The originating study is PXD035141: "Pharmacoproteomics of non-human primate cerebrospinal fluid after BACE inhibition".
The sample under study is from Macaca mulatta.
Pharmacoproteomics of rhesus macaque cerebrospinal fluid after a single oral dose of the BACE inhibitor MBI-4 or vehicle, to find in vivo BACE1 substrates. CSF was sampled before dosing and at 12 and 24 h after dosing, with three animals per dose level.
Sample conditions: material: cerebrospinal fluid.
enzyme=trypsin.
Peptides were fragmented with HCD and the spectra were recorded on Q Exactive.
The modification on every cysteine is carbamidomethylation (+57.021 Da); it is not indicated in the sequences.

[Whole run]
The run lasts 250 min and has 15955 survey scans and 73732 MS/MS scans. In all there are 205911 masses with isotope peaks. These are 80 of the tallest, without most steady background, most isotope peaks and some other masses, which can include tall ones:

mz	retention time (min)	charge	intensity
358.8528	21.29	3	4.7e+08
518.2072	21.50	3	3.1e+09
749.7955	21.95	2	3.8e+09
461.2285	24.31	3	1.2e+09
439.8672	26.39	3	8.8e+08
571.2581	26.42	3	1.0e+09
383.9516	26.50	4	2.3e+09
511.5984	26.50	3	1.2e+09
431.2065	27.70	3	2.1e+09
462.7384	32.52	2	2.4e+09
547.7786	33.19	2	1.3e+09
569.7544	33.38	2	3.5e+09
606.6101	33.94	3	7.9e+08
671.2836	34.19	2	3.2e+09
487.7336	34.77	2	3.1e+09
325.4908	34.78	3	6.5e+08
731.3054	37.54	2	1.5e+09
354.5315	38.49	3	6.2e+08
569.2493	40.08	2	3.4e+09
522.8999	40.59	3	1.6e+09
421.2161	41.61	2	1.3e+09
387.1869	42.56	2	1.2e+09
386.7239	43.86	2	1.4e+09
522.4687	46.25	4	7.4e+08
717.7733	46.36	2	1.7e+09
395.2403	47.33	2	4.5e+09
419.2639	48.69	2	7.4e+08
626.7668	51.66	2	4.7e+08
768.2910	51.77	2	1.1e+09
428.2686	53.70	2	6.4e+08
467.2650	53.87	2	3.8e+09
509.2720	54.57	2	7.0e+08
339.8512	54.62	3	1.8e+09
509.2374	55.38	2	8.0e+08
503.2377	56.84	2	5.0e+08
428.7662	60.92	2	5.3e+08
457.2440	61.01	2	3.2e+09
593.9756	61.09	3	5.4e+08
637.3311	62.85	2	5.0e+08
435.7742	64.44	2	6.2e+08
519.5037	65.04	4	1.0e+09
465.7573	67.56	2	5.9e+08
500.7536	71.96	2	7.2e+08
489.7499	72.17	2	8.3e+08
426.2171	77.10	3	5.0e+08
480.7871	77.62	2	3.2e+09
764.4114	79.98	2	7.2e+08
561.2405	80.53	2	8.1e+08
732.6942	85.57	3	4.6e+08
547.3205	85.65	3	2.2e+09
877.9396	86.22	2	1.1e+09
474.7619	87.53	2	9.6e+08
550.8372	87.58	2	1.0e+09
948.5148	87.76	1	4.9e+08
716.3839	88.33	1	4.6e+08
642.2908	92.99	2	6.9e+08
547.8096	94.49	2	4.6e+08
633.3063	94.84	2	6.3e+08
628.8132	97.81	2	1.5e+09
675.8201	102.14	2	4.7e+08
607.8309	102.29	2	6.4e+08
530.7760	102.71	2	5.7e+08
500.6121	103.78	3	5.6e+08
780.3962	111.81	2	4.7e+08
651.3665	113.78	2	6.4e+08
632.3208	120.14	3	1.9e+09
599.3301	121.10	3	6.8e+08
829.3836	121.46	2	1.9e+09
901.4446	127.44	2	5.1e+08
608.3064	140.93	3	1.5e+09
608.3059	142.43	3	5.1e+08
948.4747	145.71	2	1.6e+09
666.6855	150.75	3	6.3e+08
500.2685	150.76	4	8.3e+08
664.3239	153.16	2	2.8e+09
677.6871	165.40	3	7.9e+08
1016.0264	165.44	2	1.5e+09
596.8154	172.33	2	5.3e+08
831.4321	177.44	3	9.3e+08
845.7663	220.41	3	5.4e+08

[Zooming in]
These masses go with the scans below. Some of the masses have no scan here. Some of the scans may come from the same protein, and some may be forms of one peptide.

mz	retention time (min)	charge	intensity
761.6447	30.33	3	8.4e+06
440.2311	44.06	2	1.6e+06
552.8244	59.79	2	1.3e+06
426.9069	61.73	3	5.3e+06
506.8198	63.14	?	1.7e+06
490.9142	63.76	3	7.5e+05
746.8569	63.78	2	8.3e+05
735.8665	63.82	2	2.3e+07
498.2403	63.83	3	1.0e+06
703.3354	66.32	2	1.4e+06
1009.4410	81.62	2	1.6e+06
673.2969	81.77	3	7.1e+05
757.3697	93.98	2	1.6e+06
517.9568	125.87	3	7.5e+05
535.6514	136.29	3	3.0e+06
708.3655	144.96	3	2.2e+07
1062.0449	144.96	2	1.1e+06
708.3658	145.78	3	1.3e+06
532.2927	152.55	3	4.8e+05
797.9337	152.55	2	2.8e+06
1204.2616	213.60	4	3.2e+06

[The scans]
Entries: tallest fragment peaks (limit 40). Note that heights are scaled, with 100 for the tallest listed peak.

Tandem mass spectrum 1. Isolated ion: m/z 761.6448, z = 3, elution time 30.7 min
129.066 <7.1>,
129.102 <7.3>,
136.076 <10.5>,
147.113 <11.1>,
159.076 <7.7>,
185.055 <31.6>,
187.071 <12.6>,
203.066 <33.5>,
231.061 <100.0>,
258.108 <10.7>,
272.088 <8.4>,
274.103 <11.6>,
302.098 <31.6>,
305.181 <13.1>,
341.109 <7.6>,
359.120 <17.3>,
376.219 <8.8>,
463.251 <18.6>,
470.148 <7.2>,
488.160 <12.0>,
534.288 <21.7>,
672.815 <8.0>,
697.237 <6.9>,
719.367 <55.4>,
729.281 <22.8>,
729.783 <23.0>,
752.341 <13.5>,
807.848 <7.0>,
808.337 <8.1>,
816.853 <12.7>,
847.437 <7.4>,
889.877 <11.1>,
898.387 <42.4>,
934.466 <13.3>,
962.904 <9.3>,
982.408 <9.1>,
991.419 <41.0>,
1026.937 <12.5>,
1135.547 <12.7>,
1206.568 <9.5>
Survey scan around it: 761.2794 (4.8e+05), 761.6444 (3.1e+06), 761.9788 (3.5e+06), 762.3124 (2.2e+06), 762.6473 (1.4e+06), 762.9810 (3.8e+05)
Matched peaks: 129.066 = internal AG | 129.102 = y1-H2O+ | 136.076 = Y immonium | 147.113 = y1+ | 159.076 = internal AS | 187.071 = internal DA | 203.066 = a2+ | 231.061 = b2+ | 258.108 = internal AGE | 274.103 = a3+ | 302.098 = b3+ | 305.181 = y3+ | 341.109 = b4-H2O+ | 359.120 = b4+ | 376.219 = y4+ | 463.251 = y5+ | 470.148 = b5-H2O+ | 488.160 = b5+ | 534.288 = y6+ | 719.367 = y8+ | 752.341 = y15++ | 807.848 = y16-H2O++ | 808.337 = y16-NH3++ | 816.853 = y16++ | 889.877 = y17-NH3++ | 898.387 = y17++ | 934.466 = y10+ | 962.904 = y18++ | 982.408 = y19-H2O++ | 991.419 = y19++ | 1026.937 = y20++ | 1206.568 = y13+
Match: DDAGEYECHASNSQGQASASAK
Match probability: 99%
From: Insulin-like growth factor-binding protein 7 (IGFBP7, F6QI33)

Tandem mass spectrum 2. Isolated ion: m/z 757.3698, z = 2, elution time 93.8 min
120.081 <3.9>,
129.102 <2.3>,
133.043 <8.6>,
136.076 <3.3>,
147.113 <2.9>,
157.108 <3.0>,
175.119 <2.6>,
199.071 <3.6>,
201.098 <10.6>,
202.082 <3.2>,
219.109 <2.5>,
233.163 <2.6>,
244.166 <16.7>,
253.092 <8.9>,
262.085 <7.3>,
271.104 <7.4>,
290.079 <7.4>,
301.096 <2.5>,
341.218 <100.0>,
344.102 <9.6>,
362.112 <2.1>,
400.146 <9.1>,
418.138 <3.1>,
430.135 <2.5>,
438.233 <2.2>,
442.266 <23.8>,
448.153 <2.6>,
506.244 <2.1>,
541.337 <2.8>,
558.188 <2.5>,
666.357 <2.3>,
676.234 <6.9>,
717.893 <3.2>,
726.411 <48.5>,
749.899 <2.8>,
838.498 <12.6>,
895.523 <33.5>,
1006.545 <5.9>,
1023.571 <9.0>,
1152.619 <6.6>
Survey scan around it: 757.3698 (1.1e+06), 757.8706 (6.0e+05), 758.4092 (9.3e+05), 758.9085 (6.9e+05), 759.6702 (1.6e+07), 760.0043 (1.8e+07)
Matched peaks: 129.102 = y1-H2O+ | 133.043 = C(cam) immonium | 147.113 = y1+ | 202.082 = b2+ | 244.166 = y2+ | 262.085 = internal TC | 290.079 = internal CE | 341.218 = y3+ | 344.102 = b3-H2O+ | 362.112 = b3+ | 418.138 = internal CEQ | 442.266 = y4+ | 541.337 = y5+ | 676.234 = b6+ | 838.498 = y8+ | 895.523 = y9+ | 1152.619 = y11+
Match: [+43.0058]-GTCEQGPSIVTPPK
Match probability: 85%
Runners-up: other [15%]
From: Insulin-like growth factor-binding protein 7 (IGFBP7, F6QI33)

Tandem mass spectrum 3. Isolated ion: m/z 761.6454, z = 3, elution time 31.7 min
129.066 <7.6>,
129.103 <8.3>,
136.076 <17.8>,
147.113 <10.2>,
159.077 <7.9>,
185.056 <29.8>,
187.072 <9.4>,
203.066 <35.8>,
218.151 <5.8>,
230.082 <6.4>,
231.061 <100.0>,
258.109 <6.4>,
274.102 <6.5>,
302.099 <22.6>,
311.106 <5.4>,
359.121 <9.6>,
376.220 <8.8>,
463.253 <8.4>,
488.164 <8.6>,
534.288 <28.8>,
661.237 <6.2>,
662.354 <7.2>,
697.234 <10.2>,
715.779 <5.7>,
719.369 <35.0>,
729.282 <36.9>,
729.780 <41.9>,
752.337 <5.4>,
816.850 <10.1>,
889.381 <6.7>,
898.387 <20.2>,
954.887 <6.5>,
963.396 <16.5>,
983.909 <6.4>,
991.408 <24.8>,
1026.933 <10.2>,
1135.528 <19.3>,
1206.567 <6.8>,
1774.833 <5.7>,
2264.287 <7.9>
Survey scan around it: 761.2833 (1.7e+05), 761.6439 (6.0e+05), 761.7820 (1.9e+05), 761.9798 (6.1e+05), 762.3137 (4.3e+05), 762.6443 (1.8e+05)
The same precursor as scan 1. Shared peaks include scan 1's y6+, y8+, y13+, y15++, y16++, y17++, y19++ and y20++.
Matched peaks: 129.066 = internal AG | 129.103 = y1-H2O+ | 136.076 = Y immonium | 147.113 = y1+ | 159.077 = internal AS | 187.072 = internal DA | 203.066 = a2+ | 218.151 = y2+ | 231.061 = b2+ | 258.109 = internal AGE | 274.102 = a3+ | 302.099 = b3+ | 359.121 = b4+ | 376.220 = y4+ | 463.253 = y5+ | 488.164 = b5+ | 534.288 = y6+ | 662.354 = y7+ | 719.369 = y8+ | 752.337 = y15++ | 816.850 = y16++ | 889.381 = y17-H2O++ | 898.387 = y17++ | 991.408 = y19++ | 1026.933 = y20++ | 1135.528 = y12+ | 1206.567 = y13+
Match: DDAGEYECHASNSQGQASASAK
Match probability: 99%
From: Insulin-like growth factor-binding protein 7 (IGFBP7, F6QI33)

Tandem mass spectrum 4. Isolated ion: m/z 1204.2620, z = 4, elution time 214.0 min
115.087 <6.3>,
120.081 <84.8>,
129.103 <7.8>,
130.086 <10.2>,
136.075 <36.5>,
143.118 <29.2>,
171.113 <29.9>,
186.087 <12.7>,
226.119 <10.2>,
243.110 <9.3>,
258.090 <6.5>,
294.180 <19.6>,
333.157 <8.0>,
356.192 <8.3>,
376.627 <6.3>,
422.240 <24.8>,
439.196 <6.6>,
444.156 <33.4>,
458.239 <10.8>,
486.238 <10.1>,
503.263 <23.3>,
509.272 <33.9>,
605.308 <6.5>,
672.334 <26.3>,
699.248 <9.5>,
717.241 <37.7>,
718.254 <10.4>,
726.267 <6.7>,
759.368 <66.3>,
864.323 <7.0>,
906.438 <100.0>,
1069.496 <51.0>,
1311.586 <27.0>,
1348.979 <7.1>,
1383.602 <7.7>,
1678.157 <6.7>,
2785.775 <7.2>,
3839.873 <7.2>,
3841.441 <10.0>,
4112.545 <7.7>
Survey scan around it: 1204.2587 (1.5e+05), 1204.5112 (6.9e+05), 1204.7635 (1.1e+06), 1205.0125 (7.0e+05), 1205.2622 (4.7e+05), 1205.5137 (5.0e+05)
Matched peaks: -
Match: none found

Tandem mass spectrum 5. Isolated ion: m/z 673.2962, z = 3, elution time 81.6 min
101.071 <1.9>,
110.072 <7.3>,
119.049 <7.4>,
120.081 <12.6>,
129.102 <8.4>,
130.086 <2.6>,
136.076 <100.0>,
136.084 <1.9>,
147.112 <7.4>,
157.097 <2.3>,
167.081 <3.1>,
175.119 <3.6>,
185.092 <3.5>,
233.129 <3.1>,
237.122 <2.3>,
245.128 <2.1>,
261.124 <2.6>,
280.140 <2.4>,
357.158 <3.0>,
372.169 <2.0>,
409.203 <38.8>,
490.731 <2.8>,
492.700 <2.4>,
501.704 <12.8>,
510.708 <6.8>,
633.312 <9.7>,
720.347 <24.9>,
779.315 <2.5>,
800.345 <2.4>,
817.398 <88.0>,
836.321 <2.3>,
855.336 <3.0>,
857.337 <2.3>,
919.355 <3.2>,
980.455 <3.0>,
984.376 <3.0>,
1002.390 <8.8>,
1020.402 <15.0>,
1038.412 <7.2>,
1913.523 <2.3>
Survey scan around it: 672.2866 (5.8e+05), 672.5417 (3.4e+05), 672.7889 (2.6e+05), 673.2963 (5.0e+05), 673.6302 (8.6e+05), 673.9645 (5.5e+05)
Matched peaks: 101.071 = Q immonium | 136.076 = Y immonium | 157.097 = internal PS-CO | 167.081 = internal PS-H2O | 175.119 = y1+ | 185.092 = internal PS | 233.129 = a2+ | 261.124 = b2+ | 280.140 = y4-NH3++ | 357.158 = internal PVC | 409.203 = y7++ | 490.731 = y8++ | 633.312 = y5+ | 720.347 = y6+ | 779.315 = b7+ | 817.398 = y7+ | 836.321 = b8+ | 919.355 = b9-H2O+ | 980.455 = y8+ | 1020.402 = b10-H2O+ | 1038.412 = b10+
Match: YPVCGSDGTTYPSGCQLR
Match probability: 90%
From: Insulin-like growth factor-binding protein 7 (IGFBP7, F6QI33)

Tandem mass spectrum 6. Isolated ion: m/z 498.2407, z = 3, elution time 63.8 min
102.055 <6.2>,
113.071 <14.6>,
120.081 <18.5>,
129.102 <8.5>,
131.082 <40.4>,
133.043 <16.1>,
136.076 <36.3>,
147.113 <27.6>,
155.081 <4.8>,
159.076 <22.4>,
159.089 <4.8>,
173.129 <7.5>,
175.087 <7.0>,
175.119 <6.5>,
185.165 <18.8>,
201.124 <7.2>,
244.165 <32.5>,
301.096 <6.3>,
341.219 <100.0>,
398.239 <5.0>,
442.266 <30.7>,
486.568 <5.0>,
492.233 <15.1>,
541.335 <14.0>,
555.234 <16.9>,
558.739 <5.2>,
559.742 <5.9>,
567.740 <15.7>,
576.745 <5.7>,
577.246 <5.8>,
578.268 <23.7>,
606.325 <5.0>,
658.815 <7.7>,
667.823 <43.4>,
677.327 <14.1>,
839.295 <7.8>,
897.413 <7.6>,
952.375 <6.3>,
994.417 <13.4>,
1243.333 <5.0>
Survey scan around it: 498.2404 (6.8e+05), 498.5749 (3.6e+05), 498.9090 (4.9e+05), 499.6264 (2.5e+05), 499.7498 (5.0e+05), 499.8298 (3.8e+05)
Relative to scan 2, this peptide measures about 21.02 Da lighter. Recurring here: scan 2's y1+, y2+, y3+, y4+ and y5+.
Matched peaks: 129.102 = y1-H2O+ | 131.082 = a2+ | 133.043 = C(cam) immonium | 147.113 = y1+ | 155.081 = internal GP | 159.076 = b2+ | 173.129 = internal SI-CO | 201.124 = internal SI | 244.165 = y2+ | 301.096 = b3-H2O+ | 341.219 = y3+ | 442.266 = y4+ | 492.233 = precursor-H2O+++ | 541.335 = y5+ | 658.815 = y12-H2O++ | 667.823 = y12++ | 839.295 = b8+ | 952.375 = b9+
Match: GTCEQGPSIVTPPK plus a sodium ion in place of a proton (+21.982 Da), site not determined
Match probability: 90%
From: Insulin-like growth factor-binding protein 7 (IGFBP7, F6QI33)

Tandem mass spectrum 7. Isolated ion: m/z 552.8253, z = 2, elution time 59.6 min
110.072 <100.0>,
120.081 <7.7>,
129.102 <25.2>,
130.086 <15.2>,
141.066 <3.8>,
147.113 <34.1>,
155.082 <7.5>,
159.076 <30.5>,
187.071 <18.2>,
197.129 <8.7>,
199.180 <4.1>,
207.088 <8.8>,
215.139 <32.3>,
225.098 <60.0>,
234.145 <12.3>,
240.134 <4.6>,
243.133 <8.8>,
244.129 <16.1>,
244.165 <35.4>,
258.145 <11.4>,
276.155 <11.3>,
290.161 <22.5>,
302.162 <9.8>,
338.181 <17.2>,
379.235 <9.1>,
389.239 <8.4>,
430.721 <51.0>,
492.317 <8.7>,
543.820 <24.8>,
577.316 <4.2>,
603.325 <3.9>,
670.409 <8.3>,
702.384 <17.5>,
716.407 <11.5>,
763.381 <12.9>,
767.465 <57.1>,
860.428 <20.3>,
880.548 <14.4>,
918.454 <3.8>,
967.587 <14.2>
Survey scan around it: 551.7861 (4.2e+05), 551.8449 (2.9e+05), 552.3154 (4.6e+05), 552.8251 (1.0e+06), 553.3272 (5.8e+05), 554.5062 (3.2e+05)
Matched peaks: 110.072 = H immonium | 129.102 = y1-H2O+ | 130.086 = y1-NH3+ | 147.113 = y1+ | 207.088 = b2-H2O+ | 215.139 = internal LE-CO | 225.098 = b2+ | 243.133 = internal LE | 258.145 = y2-H2O+ | 276.155 = y2+ | 302.162 = b6++ | 338.181 = b3+ | 379.235 = internal LPPA | 389.239 = y3+ | 492.317 = internal PPALL | 543.820 = precursor-H2O++ | 603.325 = b6+ | 670.409 = y6+ | 716.407 = b7+ | 767.465 = y7+ | 880.548 = y8+ | 967.587 = y9+
Match: HSLPPALLEK
Match probability: 99%
From: Carnosine dipeptidase 1 (CNDP1, A0A1D5RC16)

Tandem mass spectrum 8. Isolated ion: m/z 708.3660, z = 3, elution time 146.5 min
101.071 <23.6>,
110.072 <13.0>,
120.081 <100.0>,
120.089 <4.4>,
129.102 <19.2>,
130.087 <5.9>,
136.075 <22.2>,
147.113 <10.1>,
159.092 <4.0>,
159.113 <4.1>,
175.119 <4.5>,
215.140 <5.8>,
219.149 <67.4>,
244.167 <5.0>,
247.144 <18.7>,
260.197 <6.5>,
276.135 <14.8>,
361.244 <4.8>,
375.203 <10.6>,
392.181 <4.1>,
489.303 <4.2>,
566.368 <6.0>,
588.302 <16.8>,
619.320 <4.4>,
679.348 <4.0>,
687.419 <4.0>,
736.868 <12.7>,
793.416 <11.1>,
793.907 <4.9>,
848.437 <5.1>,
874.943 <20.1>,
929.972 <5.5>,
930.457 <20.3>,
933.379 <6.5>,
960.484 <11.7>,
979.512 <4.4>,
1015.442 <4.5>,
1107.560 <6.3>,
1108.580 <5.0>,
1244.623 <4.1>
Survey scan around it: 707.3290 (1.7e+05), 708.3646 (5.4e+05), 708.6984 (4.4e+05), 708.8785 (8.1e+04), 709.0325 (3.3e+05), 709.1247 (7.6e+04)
Matched peaks: 101.071 = Q immonium | 110.072 = H immonium | 120.081 = F immonium | 129.102 = y1-H2O+ | 130.087 = y1-NH3+ | 136.075 = Y immonium | 147.113 = y1+ | 215.140 = internal TL | 219.149 = a2+ | 247.144 = b2+ | 260.197 = y2+ | 276.135 = internal FQ | 361.244 = y3+ | 375.203 = b3+ | 392.181 = internal YID | 489.303 = y4+ | 679.348 = y11++ | 736.868 = y12++ | 793.416 = y13++ | 874.943 = y14++ | 929.972 = y15-H2O++ | 930.457 = y15-NH3++ | 979.512 = y8+ | 1107.560 = y9+ | 1244.623 = y10+
Match: VFQYIDLHQDEFVQTLK
Match probability: 99%
From: Carnosine dipeptidase 1 (CNDP1, A0A1D5RC16)

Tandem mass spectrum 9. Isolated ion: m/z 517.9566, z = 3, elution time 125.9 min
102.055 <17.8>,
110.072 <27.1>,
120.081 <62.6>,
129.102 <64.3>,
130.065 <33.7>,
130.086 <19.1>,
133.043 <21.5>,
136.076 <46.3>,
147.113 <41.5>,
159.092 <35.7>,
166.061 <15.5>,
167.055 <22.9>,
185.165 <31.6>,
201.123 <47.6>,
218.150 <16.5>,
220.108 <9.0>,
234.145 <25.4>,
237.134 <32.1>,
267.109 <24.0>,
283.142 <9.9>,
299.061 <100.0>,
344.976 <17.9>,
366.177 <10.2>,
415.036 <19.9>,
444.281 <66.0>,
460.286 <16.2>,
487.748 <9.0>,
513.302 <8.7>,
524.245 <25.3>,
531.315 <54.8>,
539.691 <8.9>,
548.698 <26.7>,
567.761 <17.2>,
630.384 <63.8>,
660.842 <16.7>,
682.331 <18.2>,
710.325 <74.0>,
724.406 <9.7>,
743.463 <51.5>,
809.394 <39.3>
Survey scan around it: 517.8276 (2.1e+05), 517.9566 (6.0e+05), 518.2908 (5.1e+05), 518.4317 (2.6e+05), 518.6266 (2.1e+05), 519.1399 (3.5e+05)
Matched peaks: 102.055 = E immonium | 110.072 = H immonium | 129.102 = y1-H2O+ | 130.086 = y1-NH3+ | 147.113 = y1+ | 159.092 = W immonium | 201.123 = internal VT | 234.145 = y2+ | 267.109 = b2+ | 366.177 = b3+ | 444.281 = y4+ | 513.302 = y5-H2O+ | 524.245 = b5+ | 531.315 = y5+ | 630.384 = y6+ | 682.331 = a6+ | 710.325 = b6+ | 743.463 = y7+ | 809.394 = b7+
Match: HEVTGWVLVSPLSK
Match probability: 99%
From: Insulin-like growth factor-binding protein 7 (IGFBP7, F6QI33)

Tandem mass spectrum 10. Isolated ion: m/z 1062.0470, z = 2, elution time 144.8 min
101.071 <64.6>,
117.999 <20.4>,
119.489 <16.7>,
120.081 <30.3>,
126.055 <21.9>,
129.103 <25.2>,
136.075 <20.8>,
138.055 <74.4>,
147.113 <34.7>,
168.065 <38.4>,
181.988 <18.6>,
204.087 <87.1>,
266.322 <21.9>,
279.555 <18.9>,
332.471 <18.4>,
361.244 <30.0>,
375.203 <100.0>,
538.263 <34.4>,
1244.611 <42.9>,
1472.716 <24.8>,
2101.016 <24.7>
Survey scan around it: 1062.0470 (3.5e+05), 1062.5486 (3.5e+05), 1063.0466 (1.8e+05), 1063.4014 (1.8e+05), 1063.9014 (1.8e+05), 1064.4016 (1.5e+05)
The same neutral mass as scan 8, in a different charge state, but 2 min earlier. Shared peaks include that scan's b3+, y1+, y3+ and y10+.
Matched peaks: 101.071 = Q immonium | 120.081 = F immonium | 129.103 = y1-H2O+ | 136.075 = Y immonium | 147.113 = y1+ | 361.244 = y3+ | 375.203 = b3+ | 538.263 = b4+ | 1244.611 = y10+ | 1472.716 = y12+
Match: VFQYIDLHQDEFVQTLK
Match probability: 90%
From: Carnosine dipeptidase 1 (CNDP1, A0A1D5RC16)

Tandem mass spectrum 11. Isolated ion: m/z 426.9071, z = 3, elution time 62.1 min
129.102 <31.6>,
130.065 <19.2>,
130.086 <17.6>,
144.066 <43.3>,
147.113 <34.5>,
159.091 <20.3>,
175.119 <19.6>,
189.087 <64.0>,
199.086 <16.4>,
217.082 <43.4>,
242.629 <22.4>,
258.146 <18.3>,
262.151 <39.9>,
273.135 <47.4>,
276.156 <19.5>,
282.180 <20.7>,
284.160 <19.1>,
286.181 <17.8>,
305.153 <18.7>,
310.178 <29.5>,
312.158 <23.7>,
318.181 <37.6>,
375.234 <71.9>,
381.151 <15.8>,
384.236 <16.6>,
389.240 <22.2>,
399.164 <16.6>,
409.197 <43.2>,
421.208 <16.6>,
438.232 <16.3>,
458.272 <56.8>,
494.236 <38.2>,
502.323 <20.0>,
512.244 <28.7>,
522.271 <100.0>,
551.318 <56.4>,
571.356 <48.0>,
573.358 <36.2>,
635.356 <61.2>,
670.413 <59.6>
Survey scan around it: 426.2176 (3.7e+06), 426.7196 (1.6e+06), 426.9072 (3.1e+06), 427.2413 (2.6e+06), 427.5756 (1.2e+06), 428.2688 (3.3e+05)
Compared with scan 7, the neutral mass is about 174.06 Da heavier. The peaks in common include scan 7's y1+, y2+, y3+ and y6+. Shifted by that mass: scan 7's b2+ to 399.164 (b4+ here), b3+ to 512.244 (b5+ here).
Matched peaks: 129.102 = y1-H2O+ | 130.086 = y1-NH3+ | 147.113 = y1+ | 258.146 = y2-H2O+ | 276.156 = y2+ | 282.180 = internal PAL | 305.153 = b6++ | 375.234 = y7-H2O++ | 381.151 = b4-H2O+ | 384.236 = y7++ | 389.240 = y3+ | 399.164 = b4+ | 494.236 = b5-H2O+ | 502.323 = y4+ | 512.244 = b5+ | 573.358 = y5+ | 670.413 = y6+
Match: SSHSLPPALLEK
Match probability: 99%
From: Carnosine dipeptidase 1 (CNDP1, A0A1D5RC16)

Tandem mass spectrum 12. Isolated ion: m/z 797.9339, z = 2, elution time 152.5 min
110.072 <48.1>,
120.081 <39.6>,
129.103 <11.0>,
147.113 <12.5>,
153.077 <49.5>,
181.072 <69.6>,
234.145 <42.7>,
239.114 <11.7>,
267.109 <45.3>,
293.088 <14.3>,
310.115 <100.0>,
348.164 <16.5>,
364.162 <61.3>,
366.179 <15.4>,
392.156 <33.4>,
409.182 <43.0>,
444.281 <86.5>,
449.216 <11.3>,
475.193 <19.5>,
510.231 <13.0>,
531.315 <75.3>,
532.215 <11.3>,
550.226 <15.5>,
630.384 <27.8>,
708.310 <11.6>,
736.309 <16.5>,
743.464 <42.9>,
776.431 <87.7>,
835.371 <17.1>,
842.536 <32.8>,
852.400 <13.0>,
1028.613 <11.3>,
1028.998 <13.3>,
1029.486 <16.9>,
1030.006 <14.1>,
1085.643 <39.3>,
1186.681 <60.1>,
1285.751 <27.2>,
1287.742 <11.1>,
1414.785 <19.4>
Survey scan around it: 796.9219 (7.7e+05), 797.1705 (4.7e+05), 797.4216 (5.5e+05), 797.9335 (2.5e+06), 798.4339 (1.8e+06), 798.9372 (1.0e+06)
Compared with scan 9, the neutral mass is about 43.01 Da heavier. Shared peaks include that scan's y1+, y2+, y4+, y5+, y6+ and y7+. Moved by the same mass: that scan's b2+ to 310.115, b3+ to 409.182, b7+ to 852.400.
Matched peaks: 110.072 = H immonium | 129.103 = y1-H2O+ | 147.113 = y1+ | 153.077 = a1+ | 181.072 = b1+ | 234.145 = y2+ | 310.115 = b2+ | 409.182 = b3+ | 444.281 = y4+ | 510.231 = b4+ | 531.315 = y5+ | 630.384 = y6+ | 743.464 = y7+ | 842.536 = y8+ | 852.400 = b7+ | 1028.613 = y9+ | 1085.643 = y10+ | 1186.681 = y11+ | 1285.751 = y12+ | 1414.785 = y13+
Match: [+43.0058]-HEVTGWVLVSPLSK
Match probability: 90%
From: Insulin-like growth factor-binding protein 7 (IGFBP7, F6QI33)

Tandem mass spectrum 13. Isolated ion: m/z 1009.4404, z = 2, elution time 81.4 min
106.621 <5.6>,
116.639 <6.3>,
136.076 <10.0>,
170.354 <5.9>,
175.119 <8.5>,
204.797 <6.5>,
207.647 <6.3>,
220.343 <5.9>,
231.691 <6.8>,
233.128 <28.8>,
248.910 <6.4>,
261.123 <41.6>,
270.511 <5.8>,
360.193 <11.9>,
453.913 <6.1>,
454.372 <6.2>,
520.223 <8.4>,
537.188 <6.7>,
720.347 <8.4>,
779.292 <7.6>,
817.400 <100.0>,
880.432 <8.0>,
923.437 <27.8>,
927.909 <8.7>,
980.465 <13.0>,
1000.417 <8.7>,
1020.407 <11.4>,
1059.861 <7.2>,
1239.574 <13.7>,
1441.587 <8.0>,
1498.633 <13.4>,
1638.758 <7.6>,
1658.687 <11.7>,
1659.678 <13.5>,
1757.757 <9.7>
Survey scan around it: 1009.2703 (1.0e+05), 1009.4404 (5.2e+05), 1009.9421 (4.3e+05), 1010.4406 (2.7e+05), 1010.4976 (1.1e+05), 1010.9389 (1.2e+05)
The same neutral mass as scan 5, in a different charge state and at about the same time. Shared peaks include scan 5's b2+, y1+, y6+, y7+ and y8+.
Matched peaks: 136.076 = Y immonium | 175.119 = y1+ | 233.128 = a2+ | 261.123 = b2+ | 360.193 = b3+ | 520.223 = b4+ | 720.347 = y6+ | 779.292 = b7+ | 817.400 = y7+ | 927.909 = y17++ | 980.465 = y8+ | 1020.407 = b10-H2O+ | 1239.574 = y11+ | 1658.687 = y15+ | 1659.678 = y15+ 13C | 1757.757 = y16+
Match: YPVCGSDGTTYPSGCQLR
Match probability: 99%
From: Insulin-like growth factor-binding protein 7 (IGFBP7, F6QI33)

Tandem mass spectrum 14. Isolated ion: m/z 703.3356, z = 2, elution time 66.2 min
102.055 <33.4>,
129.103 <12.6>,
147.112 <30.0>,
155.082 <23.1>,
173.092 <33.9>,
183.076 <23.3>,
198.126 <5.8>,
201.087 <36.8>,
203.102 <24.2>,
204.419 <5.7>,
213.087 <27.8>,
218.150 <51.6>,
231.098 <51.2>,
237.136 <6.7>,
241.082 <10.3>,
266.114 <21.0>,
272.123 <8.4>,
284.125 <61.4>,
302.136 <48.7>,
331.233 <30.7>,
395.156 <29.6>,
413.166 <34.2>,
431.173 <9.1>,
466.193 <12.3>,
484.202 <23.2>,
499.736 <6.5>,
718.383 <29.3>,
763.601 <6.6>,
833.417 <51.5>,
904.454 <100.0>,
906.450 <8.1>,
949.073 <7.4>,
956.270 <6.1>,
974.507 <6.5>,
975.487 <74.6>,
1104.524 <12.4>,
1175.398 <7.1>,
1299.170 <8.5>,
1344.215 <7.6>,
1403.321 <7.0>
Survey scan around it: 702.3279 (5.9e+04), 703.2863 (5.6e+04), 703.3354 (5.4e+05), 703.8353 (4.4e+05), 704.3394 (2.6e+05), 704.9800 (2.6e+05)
Matched peaks: 102.055 = E immonium | 129.103 = y1-H2O+ | 147.112 = y1+ | 155.082 = b2-H2O+ | 173.092 = b2+ | 284.125 = b3-H2O+ | 302.136 = b3+ | 413.166 = b4-H2O+ | 431.173 = b4+ | 975.487 = y8+ | 1104.524 = y9+
Match: TAEEEELAEEKK
Match probability: 50%
Runners-up: other [50%]
From: Nucleolar protein 8 (EGK_07902, G7NF15), if the peptide is right

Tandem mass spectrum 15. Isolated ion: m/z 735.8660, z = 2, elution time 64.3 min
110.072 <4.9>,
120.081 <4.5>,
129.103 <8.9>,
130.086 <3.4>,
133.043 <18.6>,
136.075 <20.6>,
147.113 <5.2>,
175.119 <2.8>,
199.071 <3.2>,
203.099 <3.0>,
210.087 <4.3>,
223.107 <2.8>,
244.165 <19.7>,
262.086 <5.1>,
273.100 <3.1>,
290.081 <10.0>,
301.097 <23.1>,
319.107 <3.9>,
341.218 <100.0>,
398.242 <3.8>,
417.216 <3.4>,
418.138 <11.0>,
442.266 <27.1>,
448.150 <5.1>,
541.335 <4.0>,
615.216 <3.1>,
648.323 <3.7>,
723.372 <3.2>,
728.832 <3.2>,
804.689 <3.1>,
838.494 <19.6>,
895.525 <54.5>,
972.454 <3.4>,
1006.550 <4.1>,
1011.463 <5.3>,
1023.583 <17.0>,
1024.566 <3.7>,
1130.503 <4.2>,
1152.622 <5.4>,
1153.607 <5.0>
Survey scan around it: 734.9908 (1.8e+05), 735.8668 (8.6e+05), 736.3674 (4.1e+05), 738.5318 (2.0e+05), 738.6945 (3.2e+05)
Compared with scan 6, the neutral mass is about 21.98 Da lighter. Shared peaks include that scan's y1+, y2+, y3+, y4+ and y5+.
Matched peaks: 129.103 = y1-H2O+ | 130.086 = y1-NH3+ | 133.043 = C(cam) immonium | 147.113 = y1+ | 244.165 = y2+ | 262.086 = internal TC | 290.081 = internal CE | 301.097 = b3-H2O+ | 319.107 = b3+ | 341.218 = y3+ | 418.138 = internal CEQ | 442.266 = y4+ | 448.150 = b4+ | 541.335 = y5+ | 615.216 = b6-H2O+ | 648.323 = y12-NH3++ | 895.525 = y9+ | 1006.550 = y10-NH3+ | 1011.463 = b10-H2O+ | 1023.583 = y10+ | 1152.622 = y11+
Match: GTCEQGPSIVTPPK
Match probability: 99%
From: Insulin-like growth factor-binding protein 7 (IGFBP7, F6QI33)

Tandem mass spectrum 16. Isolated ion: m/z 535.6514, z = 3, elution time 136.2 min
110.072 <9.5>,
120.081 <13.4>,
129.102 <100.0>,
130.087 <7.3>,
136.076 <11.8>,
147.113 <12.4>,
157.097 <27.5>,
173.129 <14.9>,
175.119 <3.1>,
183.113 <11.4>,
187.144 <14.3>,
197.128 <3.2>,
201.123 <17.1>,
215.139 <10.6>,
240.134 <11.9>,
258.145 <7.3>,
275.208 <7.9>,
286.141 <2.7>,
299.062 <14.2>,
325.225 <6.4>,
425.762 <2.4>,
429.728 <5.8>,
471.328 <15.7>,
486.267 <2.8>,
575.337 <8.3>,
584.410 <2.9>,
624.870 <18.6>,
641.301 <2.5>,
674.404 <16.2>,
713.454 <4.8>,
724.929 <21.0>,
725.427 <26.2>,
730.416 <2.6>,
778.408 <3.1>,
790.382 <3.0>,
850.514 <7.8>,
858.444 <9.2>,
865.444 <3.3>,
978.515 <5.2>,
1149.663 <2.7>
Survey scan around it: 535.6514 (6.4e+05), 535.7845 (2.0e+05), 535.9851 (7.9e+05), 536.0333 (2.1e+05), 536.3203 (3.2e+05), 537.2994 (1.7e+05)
Matched peaks: 110.072 = H immonium | 129.102 = a1+ | 130.087 = y1-NH3+ | 147.113 = y1+ | 157.097 = b1+ | 173.129 = internal TV-CO | 183.113 = internal TV-H2O | 197.128 = internal PV | 201.123 = internal TV | 240.134 = b2-H2O+ | 258.145 = b2+ | 275.208 = y2+ | 286.141 = internal VDA | 325.225 = internal PVK | 425.762 = y7++ | 471.328 = y4+ | 575.337 = y10++ | 584.410 = y5+ | 624.870 = y11++ | 674.404 = y12++ | 713.454 = y6+ | 724.929 = y13++ | 725.427 = y13++ 13C | 850.514 = y7+ | 1149.663 = y10+
Match: [+43.0058]-ITVVDALHEIPVKK
Match probability: 85%
Runners-up: other [15%]
From: Insulin-like growth factor-binding protein 7 (IGFBP7, F6QI33)

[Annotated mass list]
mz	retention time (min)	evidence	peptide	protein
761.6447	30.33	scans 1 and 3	DDAGEYECHASNSQGQASASAK	IGFBP7
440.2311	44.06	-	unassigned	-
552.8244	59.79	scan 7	HSLPPALLEK	CNDP1
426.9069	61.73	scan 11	SSHSLPPALLEK	CNDP1
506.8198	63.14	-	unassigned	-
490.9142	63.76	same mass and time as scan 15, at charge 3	GTCEQGPSIVTPPK	IGFBP7
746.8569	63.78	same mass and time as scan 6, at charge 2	GTCEQGPSIVTPPK, carrying a sodium ion in place of a proton (+21.982 Da) at an undetermined site	IGFBP7
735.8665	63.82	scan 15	GTCEQGPSIVTPPK	IGFBP7
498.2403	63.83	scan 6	GTCEQGPSIVTPPK, carrying a sodium ion in place of a proton (+21.982 Da) at an undetermined site	IGFBP7
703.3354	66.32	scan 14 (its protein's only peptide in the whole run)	TAEEEELAEEKK (uncertain)	Nucleolar protein 8 (G7NF15), if the peptide is right (rests on one peptide)
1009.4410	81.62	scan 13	YPVCGSDGTTYPSGCQLR	IGFBP7
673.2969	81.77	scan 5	YPVCGSDGTTYPSGCQLR	IGFBP7
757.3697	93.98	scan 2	[+43.0058]-GTCEQGPSIVTPPK	IGFBP7
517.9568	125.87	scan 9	HEVTGWVLVSPLSK	IGFBP7
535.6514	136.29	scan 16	[+43.0058]-ITVVDALHEIPVKK	IGFBP7
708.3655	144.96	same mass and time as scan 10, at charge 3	VFQYIDLHQDEFVQTLK	CNDP1
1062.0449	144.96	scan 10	VFQYIDLHQDEFVQTLK	CNDP1
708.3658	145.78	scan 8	VFQYIDLHQDEFVQTLK	CNDP1
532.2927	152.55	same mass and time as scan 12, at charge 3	[+43.0058]-HEVTGWVLVSPLSK	IGFBP7
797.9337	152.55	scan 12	[+43.0058]-HEVTGWVLVSPLSK	IGFBP7
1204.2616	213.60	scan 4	unassigned	-

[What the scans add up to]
- Scans 1, 2, 3, 5, 6, 9, 12, 13, 15 and 16: 5 peptides of Insulin-like growth factor-binding protein 7 (IGFBP7, F6QI33). These scans cover residues 190-207, 227-240 and 300-349 of its 355 residues.
- Scans 7, 8, 10 and 11: 3 peptides of Carnosine dipeptidase 1 (CNDP1, A0A1D5RC16). These scans cover residues 31-59 of its 512 residues.